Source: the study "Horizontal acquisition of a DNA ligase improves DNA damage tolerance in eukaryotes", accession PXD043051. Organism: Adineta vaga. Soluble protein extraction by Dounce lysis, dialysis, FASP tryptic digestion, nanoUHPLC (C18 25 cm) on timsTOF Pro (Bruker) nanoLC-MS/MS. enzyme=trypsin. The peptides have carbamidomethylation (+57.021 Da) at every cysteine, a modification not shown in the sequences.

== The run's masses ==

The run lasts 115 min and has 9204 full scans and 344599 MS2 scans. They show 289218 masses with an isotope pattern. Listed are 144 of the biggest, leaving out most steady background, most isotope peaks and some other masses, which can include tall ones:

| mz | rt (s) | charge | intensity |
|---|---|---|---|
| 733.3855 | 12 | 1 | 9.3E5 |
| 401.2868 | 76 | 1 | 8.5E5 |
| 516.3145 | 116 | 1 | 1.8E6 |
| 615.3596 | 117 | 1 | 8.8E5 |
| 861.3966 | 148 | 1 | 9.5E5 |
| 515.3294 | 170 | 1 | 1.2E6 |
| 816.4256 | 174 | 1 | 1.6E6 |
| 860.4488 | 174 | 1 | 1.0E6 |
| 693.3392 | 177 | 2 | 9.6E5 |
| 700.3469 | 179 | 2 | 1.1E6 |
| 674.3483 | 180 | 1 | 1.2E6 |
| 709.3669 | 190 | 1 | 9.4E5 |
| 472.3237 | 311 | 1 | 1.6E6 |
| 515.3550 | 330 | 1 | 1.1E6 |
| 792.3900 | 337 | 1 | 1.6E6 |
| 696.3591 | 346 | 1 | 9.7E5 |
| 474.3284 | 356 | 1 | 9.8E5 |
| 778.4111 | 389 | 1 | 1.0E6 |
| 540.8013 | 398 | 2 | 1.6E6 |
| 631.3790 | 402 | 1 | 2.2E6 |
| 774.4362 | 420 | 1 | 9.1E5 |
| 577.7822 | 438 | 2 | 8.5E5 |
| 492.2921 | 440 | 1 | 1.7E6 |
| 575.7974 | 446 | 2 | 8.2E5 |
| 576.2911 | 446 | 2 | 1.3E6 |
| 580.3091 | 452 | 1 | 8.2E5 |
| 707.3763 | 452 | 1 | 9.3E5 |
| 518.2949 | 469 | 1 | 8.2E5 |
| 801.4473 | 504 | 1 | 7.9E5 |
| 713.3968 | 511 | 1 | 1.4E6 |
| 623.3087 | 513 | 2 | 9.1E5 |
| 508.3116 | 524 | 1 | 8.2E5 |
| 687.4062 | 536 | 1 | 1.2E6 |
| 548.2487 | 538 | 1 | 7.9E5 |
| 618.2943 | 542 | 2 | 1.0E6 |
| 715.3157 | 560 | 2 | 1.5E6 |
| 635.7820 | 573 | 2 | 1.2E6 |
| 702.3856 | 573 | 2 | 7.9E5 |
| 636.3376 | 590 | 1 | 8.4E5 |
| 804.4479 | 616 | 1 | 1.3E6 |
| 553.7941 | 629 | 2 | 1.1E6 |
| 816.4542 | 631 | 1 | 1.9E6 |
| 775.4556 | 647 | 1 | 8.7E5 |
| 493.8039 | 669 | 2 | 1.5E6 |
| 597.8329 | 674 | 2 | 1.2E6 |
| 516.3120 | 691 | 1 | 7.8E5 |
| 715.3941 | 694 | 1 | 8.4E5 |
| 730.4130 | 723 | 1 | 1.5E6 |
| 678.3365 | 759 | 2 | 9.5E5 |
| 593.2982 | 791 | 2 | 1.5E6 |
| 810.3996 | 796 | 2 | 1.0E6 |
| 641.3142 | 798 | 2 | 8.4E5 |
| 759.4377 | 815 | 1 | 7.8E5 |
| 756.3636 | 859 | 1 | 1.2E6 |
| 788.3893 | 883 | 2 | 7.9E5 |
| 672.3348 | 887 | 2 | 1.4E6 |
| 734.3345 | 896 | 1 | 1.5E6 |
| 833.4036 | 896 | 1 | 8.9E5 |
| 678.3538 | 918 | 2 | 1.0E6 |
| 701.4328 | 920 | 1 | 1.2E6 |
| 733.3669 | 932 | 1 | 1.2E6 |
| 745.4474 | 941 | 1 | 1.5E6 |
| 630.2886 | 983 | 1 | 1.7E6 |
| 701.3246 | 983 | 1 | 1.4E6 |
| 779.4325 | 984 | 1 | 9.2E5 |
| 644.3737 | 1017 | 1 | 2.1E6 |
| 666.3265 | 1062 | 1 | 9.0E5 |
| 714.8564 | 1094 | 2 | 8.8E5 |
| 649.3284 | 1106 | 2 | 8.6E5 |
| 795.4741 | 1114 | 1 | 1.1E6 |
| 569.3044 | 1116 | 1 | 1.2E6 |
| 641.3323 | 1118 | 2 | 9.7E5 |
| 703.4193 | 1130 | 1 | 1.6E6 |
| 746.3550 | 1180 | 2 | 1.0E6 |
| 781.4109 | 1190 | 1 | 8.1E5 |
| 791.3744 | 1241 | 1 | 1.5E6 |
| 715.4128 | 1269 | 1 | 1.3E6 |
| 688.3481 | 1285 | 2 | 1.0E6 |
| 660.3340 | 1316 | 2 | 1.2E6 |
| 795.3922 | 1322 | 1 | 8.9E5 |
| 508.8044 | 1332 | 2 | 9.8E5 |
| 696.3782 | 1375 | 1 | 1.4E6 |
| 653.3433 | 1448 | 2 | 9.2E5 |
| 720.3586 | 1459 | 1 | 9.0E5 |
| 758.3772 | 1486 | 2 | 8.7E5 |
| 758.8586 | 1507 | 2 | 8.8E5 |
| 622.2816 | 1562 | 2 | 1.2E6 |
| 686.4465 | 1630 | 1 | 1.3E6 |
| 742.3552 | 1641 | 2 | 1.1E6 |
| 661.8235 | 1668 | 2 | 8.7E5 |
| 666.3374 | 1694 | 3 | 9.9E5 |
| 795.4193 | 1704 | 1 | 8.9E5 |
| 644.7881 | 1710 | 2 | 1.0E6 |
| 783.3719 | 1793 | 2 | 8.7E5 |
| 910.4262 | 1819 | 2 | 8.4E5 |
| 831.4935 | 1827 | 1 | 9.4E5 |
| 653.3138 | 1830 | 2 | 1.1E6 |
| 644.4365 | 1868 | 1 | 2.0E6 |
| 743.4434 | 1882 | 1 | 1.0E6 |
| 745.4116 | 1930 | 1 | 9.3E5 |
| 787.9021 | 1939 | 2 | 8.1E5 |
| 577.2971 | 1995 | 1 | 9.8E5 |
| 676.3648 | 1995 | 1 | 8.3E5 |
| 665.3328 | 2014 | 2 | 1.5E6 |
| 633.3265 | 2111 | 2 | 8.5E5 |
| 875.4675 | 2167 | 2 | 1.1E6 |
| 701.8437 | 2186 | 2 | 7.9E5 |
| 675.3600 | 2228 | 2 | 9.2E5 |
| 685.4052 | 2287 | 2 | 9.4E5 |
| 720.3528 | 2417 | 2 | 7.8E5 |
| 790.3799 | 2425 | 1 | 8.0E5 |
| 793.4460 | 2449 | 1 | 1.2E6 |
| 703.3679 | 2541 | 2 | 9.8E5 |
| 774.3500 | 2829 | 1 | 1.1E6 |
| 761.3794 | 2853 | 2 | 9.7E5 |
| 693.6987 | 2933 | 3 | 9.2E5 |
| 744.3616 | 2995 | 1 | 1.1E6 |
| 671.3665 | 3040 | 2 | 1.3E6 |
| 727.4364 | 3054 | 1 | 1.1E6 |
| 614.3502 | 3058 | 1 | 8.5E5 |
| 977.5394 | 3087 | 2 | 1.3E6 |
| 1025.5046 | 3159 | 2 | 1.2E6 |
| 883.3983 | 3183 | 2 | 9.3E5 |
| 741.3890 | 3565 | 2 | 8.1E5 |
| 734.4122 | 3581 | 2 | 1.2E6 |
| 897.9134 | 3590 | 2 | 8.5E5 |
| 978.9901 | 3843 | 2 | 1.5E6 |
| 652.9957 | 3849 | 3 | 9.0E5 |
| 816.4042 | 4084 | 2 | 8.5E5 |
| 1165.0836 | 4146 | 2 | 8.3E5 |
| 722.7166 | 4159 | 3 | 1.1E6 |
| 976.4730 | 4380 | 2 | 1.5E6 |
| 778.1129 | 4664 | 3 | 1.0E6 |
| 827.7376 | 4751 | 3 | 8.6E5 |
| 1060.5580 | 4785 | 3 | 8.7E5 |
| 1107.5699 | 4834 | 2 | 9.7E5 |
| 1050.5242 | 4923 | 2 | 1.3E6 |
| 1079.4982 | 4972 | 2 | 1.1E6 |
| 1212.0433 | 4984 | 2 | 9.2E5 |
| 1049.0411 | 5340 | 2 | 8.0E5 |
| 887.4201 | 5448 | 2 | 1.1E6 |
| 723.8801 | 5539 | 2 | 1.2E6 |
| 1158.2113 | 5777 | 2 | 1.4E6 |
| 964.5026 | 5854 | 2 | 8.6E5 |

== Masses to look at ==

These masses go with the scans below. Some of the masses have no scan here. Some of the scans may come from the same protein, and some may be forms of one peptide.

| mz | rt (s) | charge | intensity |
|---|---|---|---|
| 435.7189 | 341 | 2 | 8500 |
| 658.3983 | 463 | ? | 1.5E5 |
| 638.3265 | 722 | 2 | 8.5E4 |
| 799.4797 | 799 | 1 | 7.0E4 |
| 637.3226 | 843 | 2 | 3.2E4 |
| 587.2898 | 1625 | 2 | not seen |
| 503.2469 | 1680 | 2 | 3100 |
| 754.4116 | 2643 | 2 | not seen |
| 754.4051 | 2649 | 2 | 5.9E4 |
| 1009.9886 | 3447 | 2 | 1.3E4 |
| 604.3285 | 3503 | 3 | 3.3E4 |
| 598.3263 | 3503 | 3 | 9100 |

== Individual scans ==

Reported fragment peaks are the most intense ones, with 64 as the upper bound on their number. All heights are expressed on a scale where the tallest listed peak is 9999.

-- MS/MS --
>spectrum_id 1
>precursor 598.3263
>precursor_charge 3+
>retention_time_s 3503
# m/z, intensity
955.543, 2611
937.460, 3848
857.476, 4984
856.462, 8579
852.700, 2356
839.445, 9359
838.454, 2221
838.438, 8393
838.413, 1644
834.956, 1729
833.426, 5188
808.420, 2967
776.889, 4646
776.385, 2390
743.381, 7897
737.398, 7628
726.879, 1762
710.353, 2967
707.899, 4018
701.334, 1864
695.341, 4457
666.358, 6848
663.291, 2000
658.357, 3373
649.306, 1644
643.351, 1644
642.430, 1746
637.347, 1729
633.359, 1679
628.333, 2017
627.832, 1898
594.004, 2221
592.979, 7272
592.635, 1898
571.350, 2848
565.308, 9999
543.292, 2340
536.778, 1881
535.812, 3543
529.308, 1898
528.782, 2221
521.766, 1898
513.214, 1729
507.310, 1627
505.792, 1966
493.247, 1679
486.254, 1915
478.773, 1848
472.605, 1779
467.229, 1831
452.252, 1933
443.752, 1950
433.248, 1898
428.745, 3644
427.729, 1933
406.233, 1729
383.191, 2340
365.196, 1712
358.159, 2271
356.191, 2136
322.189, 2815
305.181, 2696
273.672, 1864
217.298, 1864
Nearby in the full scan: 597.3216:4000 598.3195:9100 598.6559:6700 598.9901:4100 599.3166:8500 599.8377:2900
Putative peptide: [Glu->pyro-Glu]-EPGIVHQLVTATDKFR
Probability: 0.60
Next best: -
From: Proline iminopeptidase (EDS130_LOCUS34629, A0A815IVT0, Adineta ricciae), if the peptide is right
Matched peaks: y4 = 565.31, b8-NH3 = 839.45, b8 = 856.46, y7 = 838.44, b7 = 743.38, y6 = 737.40, y5 = 666.36, y12^2+ = 707.90, b8^2+ = 428.75, y11^2+ = 658.36, y2 = 322.19, b9 = 955.54, b8-H2O = 838.45, y3-NH3 = 433.25, internal VHQ = 365.20

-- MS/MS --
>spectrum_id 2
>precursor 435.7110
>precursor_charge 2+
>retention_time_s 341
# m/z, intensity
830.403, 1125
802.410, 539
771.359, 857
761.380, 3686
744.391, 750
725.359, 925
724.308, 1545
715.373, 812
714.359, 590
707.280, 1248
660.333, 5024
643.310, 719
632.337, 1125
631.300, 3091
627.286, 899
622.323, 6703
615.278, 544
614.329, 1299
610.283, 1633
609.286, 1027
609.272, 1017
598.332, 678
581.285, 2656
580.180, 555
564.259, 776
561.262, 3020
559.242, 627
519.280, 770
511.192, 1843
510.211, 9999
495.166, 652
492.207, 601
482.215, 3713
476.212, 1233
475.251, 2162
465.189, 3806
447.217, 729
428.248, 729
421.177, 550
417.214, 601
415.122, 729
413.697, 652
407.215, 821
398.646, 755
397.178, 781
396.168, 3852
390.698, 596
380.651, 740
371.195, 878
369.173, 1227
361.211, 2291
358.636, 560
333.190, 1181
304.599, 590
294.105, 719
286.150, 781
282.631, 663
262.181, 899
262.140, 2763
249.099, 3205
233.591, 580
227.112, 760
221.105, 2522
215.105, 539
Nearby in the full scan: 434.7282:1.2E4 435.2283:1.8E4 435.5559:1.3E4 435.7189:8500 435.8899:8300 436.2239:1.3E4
Putative peptide: [Gln->pyro-Glu]-QHFNVDK
Probability: 0.95
Next best: -
From: Proline iminopeptidase (EDS130_LOCUS34629, A0A815IVT0, Adineta ricciae)
Matched peaks: b4 = 510.21, y5 = 622.32, b3 = 396.17, a4 = 482.22, b2 = 249.10, y2 = 262.14, a2 = 221.11, y3 = 361.21, y4 = 475.25, b6 = 724.31, b6-NH3 = 707.28, b4-H2O = 492.21

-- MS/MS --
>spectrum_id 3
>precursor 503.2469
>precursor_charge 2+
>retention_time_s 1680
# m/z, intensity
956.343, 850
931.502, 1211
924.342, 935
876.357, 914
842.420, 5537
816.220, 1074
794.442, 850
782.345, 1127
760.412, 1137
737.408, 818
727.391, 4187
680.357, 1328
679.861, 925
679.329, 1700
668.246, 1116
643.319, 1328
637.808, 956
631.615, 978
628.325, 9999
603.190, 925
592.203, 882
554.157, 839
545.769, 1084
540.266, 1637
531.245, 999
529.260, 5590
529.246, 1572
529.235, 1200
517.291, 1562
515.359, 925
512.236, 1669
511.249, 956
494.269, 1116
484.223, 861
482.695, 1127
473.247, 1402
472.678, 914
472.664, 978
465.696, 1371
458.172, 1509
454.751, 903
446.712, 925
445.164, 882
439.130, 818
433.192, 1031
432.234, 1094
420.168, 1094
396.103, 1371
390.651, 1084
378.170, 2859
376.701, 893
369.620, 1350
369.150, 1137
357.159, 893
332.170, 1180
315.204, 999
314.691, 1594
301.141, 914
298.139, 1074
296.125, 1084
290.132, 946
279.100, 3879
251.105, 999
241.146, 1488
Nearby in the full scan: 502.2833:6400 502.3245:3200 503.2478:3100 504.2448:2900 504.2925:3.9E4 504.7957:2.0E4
Putative peptide: YDVVCPPR
Probability: 0.75
Next best: -
From: Proline iminopeptidase (EDS130_LOCUS34629, A0A815IVT0, Adineta ricciae), if the peptide is right
Matched peaks: y5 = 628.33, y4 = 529.26, y7 = 842.42, y6 = 727.39, b2 = 279.10, b3 = 378.17, y4-NH3 = 512.24, a2 = 251.11, y4-H2O = 511.25, internal VCP = 357.16

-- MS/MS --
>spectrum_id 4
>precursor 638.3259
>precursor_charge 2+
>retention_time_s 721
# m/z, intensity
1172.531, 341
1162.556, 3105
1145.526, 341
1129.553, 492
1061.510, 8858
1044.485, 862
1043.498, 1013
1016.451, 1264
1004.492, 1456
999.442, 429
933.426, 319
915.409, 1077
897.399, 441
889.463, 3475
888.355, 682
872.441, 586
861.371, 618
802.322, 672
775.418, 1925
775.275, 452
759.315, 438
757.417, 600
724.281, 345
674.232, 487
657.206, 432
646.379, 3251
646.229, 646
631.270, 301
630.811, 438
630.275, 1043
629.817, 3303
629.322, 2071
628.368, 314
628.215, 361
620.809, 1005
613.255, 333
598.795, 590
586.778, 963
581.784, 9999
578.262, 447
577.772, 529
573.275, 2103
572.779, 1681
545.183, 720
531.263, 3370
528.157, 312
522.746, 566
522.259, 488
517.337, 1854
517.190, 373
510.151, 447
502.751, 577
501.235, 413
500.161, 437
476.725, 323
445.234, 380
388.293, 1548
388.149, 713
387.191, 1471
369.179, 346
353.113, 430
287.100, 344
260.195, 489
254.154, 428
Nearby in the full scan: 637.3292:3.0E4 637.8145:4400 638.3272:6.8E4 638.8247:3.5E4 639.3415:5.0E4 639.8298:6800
Putative peptide: LTGN[Deamidated]NEEEKLK
Probability: 0.99
Next best: -
From: Proline iminopeptidase (EDS130_LOCUS34629, A0A815IVT0, Adineta ricciae)
Matched peaks: y10^2+ = 581.78, y9 = 1061.51, y7 = 889.46, y9^2+ = 531.26, precursor-NH3^2+ = 629.82, y5 = 646.38, y10 = 1162.56, y10-NH3^2+ = 573.28, precursor-H2O^2+ = 629.32, y6 = 775.42, y4 = 517.34, y10-H2O^2+ = 572.78, y3 = 388.29, b4 = 387.19, y8 = 1004.49, b9 = 1016.45, b6 = 630.28, y9-H2O = 1043.50, y9-NH3 = 1044.49, internal TGN[Deamidated]N = 388.15, b8 = 888.36, y6-H2O = 757.42, y7-NH3 = 872.44, y8^2+ = 502.75, y9-NH3^2+ = 522.75, b10 = 1129.55, y2 = 260.20, y9-H2O^2+ = 522.26, b7 = 759.32, b9-NH3 = 999.44, b3-H2O = 254.15, b5 = 501.24, y7^2+ = 445.23, b4-H2O = 369.18, internal GN[Deamidated]N = 287.10, y10-NH3 = 1145.53, b6-NH3 = 613.26, y5-H2O = 628.37

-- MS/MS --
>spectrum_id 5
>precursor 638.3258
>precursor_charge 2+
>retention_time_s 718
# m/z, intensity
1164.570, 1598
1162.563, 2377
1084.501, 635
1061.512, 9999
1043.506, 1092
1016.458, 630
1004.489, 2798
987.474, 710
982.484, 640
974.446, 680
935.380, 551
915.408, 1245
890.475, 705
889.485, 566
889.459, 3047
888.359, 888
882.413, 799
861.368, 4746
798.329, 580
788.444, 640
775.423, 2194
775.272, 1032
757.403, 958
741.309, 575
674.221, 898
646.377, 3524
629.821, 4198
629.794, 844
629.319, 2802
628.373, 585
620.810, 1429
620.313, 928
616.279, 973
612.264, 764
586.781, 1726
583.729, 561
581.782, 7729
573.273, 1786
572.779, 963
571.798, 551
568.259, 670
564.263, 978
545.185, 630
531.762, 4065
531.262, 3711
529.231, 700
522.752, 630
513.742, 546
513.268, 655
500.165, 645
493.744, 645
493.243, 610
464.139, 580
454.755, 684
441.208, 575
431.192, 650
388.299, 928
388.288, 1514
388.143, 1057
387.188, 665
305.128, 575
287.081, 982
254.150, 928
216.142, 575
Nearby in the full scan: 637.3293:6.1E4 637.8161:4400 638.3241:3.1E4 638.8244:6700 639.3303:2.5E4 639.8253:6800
Same precursor as scan 4 and at about the same time. Shared peaks include that scan's y5, y6, y7, y8, y9, y9^2+, y10 and y10^2+.
Putative peptide: LTGN[Deamidated]NEEEKLK
Probability: 0.99
Next best: -
From: Proline iminopeptidase (EDS130_LOCUS34629, A0A815IVT0, Adineta ricciae)
Matched peaks: y9 = 1061.51, y10^2+ = 581.78, precursor-NH3^2+ = 629.82, y9^2+ isotope = 531.76, y9^2+ = 531.26, y5 = 646.38, y7 = 889.46, precursor-H2O^2+ = 629.32, y8 = 1004.49, y10 = 1162.56, y6 = 775.42, y10-NH3^2+ = 573.27, y3 = 388.29, y9-H2O = 1043.51, y10-H2O^2+ = 572.78, y6-H2O = 757.40, b3-H2O = 254.15, b8 = 888.36, b6-H2O = 612.26, y8-NH3 = 987.47, b4 = 387.19, y8-H2O^2+ = 493.74, y9-NH3^2+ = 522.75, b9 = 1016.46, y5-H2O = 628.37, b7-H2O = 741.31

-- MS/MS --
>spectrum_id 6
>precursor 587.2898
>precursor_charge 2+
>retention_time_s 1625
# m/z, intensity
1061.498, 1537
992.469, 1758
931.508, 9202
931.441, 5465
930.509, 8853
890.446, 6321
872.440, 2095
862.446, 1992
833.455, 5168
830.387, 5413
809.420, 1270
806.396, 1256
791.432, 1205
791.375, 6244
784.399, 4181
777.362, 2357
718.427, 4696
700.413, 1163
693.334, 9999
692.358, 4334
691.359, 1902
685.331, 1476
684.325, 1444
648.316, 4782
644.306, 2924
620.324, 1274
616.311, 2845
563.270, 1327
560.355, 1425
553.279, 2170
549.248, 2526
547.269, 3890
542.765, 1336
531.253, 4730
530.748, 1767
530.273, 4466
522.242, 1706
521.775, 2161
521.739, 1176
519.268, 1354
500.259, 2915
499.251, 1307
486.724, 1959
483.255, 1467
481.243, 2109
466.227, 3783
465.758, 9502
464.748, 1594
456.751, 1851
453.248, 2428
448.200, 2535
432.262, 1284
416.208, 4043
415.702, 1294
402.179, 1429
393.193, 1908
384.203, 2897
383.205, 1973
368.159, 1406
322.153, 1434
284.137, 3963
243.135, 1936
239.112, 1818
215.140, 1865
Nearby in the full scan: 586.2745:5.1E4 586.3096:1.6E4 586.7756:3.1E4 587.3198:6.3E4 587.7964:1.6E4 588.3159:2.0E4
Putative peptide: IETHYFVHGA
Probability: 0.99
Next best: -
From: Proline iminopeptidase (EDS130_LOCUS34629, A0A815IVT0, Adineta ricciae)
Matched peaks: y6 = 693.33, b7 = 890.45, b6 = 791.38, y8 = 931.44, y5 = 530.27, y3 = 284.14, internal HYFV = 547.27, y8^2+ = 466.23, b5 = 644.31, internal FVH = 384.20, a5 = 616.31, internal HYF = 448.20, internal THYF = 549.25, a4 = 453.25, b4 = 481.24, b7-H2O = 872.44, a7 = 862.45, y4 = 383.21, b2 = 243.14, a2 = 215.14, y9^2+ = 530.75, internal THY = 402.18, internal ETH = 368.16, b9^2+ = 542.77, y7^2+ = 415.70, y9-H2O^2+ = 521.74

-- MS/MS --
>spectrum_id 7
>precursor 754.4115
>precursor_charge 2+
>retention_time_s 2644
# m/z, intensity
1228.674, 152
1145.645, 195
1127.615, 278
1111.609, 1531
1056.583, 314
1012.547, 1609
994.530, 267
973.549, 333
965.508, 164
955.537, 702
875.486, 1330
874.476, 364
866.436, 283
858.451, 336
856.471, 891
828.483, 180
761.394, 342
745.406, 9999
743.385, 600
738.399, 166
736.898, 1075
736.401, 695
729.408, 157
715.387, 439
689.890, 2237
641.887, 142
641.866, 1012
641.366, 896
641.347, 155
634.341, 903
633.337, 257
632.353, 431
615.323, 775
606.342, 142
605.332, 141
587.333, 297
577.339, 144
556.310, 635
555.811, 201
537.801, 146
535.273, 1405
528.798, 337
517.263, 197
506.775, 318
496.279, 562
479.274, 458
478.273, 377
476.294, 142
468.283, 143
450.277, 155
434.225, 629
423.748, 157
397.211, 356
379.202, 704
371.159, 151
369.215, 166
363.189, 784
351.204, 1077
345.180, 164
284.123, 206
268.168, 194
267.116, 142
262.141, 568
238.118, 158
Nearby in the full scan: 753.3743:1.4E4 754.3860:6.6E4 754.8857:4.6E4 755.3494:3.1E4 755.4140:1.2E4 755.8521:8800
Putative peptide: EPGIVHQLVTATDK
Probability: 0.99
Next best: -
From: Proline iminopeptidase (EDS130_LOCUS34629, A0A815IVT0, Adineta ricciae)
Matched peaks: precursor-H2O^2+ = 745.41, y13^2+ = 689.89, y9 = 1012.55, y10 = 1111.61, y5 = 535.27, y8 = 875.49, y12^2+ isotope = 641.87, y6 = 634.34, y12^2+ = 641.37, b8-H2O = 856.47, y3 = 363.19, b6-H2O = 615.32, b4-H2O = 379.20, b9-H2O = 955.54, y10^2+ = 556.31, y4 = 434.23, b7-H2O = 743.39, y2 = 262.14, b5 = 496.28, y12-H2O^2+ = 632.35, b5-H2O = 478.27, b8 = 874.48, b4 = 397.21, b7 = 761.39, b10-H2O^2+ = 528.80, y8-NH3 = 858.45, b9 = 973.55, y9^2+ = 506.78, b10-H2O = 1056.58, b11-H2O = 1127.62, y9-H2O = 994.53, b6 = 633.34, b3 = 284.12, y5-H2O = 517.26, b11 = 1145.65, internal PGI = 268.17, a4 = 369.22, y3-H2O = 345.18, y7-H2O = 729.41, b12-H2O = 1228.67, b10^2+ = 537.80, a5 = 468.28

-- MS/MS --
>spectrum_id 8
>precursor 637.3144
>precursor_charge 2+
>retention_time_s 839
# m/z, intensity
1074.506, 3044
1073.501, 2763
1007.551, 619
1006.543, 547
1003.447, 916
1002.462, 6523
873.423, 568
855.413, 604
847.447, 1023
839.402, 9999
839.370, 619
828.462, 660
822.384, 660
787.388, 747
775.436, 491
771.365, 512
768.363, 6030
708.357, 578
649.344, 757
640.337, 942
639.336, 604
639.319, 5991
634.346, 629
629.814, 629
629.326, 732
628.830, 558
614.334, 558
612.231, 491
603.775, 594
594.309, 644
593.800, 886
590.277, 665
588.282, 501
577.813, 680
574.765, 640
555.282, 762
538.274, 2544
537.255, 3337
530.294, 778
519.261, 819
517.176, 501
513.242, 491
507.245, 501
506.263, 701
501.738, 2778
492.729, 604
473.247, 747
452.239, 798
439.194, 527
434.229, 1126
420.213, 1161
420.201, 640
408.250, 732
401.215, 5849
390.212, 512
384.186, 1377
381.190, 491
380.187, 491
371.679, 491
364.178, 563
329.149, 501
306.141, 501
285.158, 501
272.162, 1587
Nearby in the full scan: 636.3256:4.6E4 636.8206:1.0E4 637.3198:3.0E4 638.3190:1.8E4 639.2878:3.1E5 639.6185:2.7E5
Putative peptide: SLAYAETHPER
Probability: 0.99
Next best: -
From: Proline iminopeptidase (EDS130_LOCUS34629, A0A815IVT0, Adineta ricciae)
Matched peaks: y7 = 839.40, y8 = 1002.46, y6 = 768.36, y5 = 639.32, y3 = 401.22, y9^2+ = 537.26, y9 isotope = 1074.51, y8^2+ = 501.74, y9 = 1073.50, y4 = 538.27, b3 = 272.16, y3-NH3 = 384.19, y10^2+ = 593.80, b5 = 506.26, y7-NH3 = 822.38, y7^2+ = 420.20, y8-H2O^2+ = 492.73, b8-H2O = 855.41, b8 = 873.42, internal AETH = 439.19

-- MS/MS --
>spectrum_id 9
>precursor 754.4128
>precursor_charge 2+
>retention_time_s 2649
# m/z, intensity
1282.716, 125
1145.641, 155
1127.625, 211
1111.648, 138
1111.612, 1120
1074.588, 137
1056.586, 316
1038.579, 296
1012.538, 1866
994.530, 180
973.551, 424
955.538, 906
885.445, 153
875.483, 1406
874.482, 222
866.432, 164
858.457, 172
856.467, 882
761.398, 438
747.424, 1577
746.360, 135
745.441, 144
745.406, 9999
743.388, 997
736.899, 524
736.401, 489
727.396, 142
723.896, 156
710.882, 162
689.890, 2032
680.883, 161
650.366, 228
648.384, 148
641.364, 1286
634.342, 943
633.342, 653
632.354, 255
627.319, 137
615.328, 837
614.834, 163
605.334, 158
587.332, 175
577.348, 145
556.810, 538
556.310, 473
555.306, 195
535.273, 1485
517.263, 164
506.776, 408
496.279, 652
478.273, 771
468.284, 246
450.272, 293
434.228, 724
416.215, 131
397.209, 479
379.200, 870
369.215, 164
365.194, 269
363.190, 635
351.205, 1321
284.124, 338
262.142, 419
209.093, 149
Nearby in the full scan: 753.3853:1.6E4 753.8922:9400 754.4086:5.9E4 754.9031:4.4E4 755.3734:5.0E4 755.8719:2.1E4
The same precursor as scan 7 and at about the same time. The peaks in common include scan 7's y6, y8, y9, y9^2+, y10, y10^2+, y12^2+ and y13^2+.
Putative peptide: EPGIVHQLVTATDK
Probability: 0.99
Next best: -
From: Proline iminopeptidase (EDS130_LOCUS34629, A0A815IVT0, Adineta ricciae)
Matched peaks: precursor-H2O^2+ = 745.41, y13^2+ = 689.89, y9 = 1012.54, y7 = 747.42, y5 = 535.27, y8 = 875.48, y12^2+ = 641.36, y10 = 1111.61, b7-H2O = 743.39, y6 = 634.34, b9-H2O = 955.54, b8-H2O = 856.47, b4-H2O = 379.20, b6-H2O = 615.33, b5-H2O = 478.27, y4 = 434.23, b6 = 633.34, b5 = 496.28, y3 = 363.19, y10^2+ isotope = 556.81, b4 = 397.21, y10^2+ = 556.31, b7 = 761.40, b9 = 973.55, y2 = 262.14, y9^2+ = 506.78, b3 = 284.12, b10-H2O = 1056.59, internal VHQ = 365.19, y12-H2O^2+ = 632.35, a5 = 468.28, b8 = 874.48, b11-H2O = 1127.63, y9-H2O = 994.53, y8-NH3 = 858.46, y5-H2O = 517.26, a4 = 369.22, b12-H2O^2+ = 614.83, y13-H2O^2+ = 680.88, b11 = 1145.64, b2-H2O = 209.09, b10 = 1074.59, y4-H2O = 416.22

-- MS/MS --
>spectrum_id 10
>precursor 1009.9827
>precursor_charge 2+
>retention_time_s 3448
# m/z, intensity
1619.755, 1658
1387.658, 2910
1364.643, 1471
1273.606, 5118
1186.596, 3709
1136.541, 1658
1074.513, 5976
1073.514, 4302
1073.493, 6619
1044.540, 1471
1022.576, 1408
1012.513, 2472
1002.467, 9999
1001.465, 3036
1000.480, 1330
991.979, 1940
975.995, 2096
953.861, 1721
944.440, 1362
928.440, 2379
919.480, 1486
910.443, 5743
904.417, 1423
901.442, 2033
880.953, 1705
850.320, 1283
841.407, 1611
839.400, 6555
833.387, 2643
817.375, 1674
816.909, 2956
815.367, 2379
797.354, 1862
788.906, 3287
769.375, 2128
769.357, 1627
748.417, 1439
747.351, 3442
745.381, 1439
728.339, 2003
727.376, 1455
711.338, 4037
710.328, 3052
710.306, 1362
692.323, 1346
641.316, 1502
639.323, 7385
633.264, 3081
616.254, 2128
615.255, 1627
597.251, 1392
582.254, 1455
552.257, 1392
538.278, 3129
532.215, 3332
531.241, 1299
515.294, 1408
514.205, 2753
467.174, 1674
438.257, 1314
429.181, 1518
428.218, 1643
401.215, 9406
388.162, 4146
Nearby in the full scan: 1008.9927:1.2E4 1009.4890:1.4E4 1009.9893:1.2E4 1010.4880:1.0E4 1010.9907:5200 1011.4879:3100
Relative to scan 8, the neutral mass is about 745.34 Da heavier. The peaks in common include that scan's y3, y4, y5, y7, y8 and y9.
Putative peptide: GGSWGSTLSLAYAETHPER
Probability: 0.99
Next best: -
From: Proline iminopeptidase (EDS130_LOCUS34629, A0A815IVT0, Adineta ricciae)
Matched peaks: y8 = 1002.47, y3 = 401.22, y5 = 639.32, y9 = 1073.49, y7 = 839.40, y11 = 1273.61, b4 = 388.16, y10 = 1186.60, b6 = 532.22, y4 = 538.28, b7 = 633.26, precursor-NH3^2+ = 1001.47, b6-H2O = 514.21, b9 = 833.39, b9-H2O = 815.37, b10-H2O = 928.44, b8-H2O = 728.34, b7-H2O = 615.26, y17-NH3^2+ = 944.44

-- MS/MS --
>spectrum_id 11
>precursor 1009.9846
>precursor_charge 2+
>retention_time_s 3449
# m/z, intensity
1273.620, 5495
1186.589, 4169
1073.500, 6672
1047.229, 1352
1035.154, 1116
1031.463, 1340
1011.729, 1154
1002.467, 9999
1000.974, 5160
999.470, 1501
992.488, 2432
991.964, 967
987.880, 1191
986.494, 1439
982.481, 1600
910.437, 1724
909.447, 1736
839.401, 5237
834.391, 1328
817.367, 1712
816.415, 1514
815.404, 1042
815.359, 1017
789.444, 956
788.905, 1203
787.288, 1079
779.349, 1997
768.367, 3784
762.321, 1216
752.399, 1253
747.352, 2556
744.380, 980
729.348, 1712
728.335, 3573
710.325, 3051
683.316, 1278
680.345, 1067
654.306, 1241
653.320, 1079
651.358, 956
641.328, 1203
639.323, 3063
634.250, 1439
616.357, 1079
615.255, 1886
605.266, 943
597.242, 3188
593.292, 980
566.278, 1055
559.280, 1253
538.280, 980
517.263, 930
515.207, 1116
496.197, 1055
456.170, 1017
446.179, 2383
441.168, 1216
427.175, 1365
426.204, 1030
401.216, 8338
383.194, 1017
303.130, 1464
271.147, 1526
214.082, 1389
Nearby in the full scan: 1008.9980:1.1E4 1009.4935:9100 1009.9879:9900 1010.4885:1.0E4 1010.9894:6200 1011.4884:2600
Same precursor as scan 10 and at about the same time. Shared peaks include that scan's y3, y4, y5, y7, y8, y9, y10 and y11.
Putative peptide: GGSWGSTLSLAYAETHPER
Probability: 0.99
Next best: -
From: Proline iminopeptidase (EDS130_LOCUS34629, A0A815IVT0, Adineta ricciae)
Matched peaks: y8 = 1002.47, y3 = 401.22, y9 = 1073.50, y11 = 1273.62, y7 = 839.40, precursor-H2O^2+ = 1000.97, y10 = 1186.59, y6 = 768.37, b8-H2O = 728.34, y5 = 639.32, b7-H2O = 615.26, y16^2+ = 909.45, y15^2+ = 816.42, b5-H2O = 427.18, y4 = 538.28, y13^2+ = 744.38

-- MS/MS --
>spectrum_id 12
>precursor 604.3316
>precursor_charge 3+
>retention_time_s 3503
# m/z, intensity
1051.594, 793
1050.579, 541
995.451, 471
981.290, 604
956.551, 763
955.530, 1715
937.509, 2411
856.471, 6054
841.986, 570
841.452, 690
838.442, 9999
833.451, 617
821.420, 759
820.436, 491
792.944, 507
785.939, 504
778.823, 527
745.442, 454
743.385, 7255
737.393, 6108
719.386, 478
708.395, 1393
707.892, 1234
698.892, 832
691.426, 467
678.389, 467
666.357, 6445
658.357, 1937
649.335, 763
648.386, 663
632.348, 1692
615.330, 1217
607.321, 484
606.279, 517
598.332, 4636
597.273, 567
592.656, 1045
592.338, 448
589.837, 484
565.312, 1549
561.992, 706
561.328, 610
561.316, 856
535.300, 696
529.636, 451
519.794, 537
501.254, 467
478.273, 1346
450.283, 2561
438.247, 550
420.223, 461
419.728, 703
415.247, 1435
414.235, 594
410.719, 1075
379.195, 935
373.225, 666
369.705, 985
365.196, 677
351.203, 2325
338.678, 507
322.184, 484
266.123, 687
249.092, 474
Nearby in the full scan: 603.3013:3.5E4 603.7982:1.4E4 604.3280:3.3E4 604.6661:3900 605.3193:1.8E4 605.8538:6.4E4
Relative to scan 9, this peptide measures about 303.16 Da heavier. Moved by the same mass: scan 9's y2 to 565.31 (y4 here), y3 to 666.36 (y5 here), y4 to 737.39 (y6 here), y5 to 838.44 (y7 here), y6 to 937.51 (y8 here).
Putative peptide: EPGIVHQLVTATDKFR
Probability: 0.99
Next best: -
From: Proline iminopeptidase (EDS130_LOCUS34629, A0A815IVT0, Adineta ricciae)
Matched peaks: y7 = 838.44, b7-H2O = 743.39, y5 = 666.36, y6 = 737.39, b8-H2O = 856.47, precursor-H2O^3+ = 598.33, y3 = 450.28, y8 = 937.51, y11^2+ = 658.36, b9-H2O = 955.53, internal PGIVHQ = 632.35, y4 = 565.31, y12^2+ isotope = 708.40, b5-H2O = 478.27, y12^2+ = 707.89, b6-H2O = 615.33, y7-H2O^2+ = 410.72, b4-H2O = 379.20, y15^3+ = 561.32, y12-H2O^2+ = 698.89, y5-NH3 = 649.34, y7-NH3 = 821.42, y7^2+ = 419.73, internal HQ = 266.12, internal VHQ = 365.20, y9 = 1050.58, y14^2+ = 792.94, y7-H2O = 820.44, y2 = 322.18, y10^2+ = 589.84, y6-H2O = 719.39

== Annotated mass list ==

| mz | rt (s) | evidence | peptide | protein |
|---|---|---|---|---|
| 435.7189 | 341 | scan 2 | [Gln->pyro-Glu]-QHFNVDK | Proline iminopeptidase (A0A815IVT0) |
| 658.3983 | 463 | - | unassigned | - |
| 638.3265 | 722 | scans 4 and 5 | LTGN[Deamidated]NEEEKLK | Proline iminopeptidase (A0A815IVT0) |
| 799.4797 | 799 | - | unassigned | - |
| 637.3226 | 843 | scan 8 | SLAYAETHPER | Proline iminopeptidase (A0A815IVT0) |
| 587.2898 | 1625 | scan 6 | IETHYFVHGA | Proline iminopeptidase (A0A815IVT0) |
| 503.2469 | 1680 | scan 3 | YDVVCPPR (uncertain) | Proline iminopeptidase (A0A815IVT0), if the peptide is right |
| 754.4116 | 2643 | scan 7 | EPGIVHQLVTATDK | Proline iminopeptidase (A0A815IVT0) |
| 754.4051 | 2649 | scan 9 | EPGIVHQLVTATDK | Proline iminopeptidase (A0A815IVT0) |
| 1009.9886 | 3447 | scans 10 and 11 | GGSWGSTLSLAYAETHPER | Proline iminopeptidase (A0A815IVT0) |
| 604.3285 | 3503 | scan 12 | EPGIVHQLVTATDKFR | Proline iminopeptidase (A0A815IVT0) |
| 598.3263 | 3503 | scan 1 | [Glu->pyro-Glu]-EPGIVHQLVTATDKFR (uncertain) | Proline iminopeptidase (A0A815IVT0), if the peptide is right |

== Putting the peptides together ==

- Scans 2, 4, 5, 6, 7, 8, 9, 10, 11 and 12: 7 peptides of Proline iminopeptidase (EDS130_LOCUS34629, A0A815IVT0, Adineta ricciae). These scans cover residues 110-116, 121-139, 195-205, 243-252 and 312-327 of its 329 residues. Scans 1 and 3 may belong here too.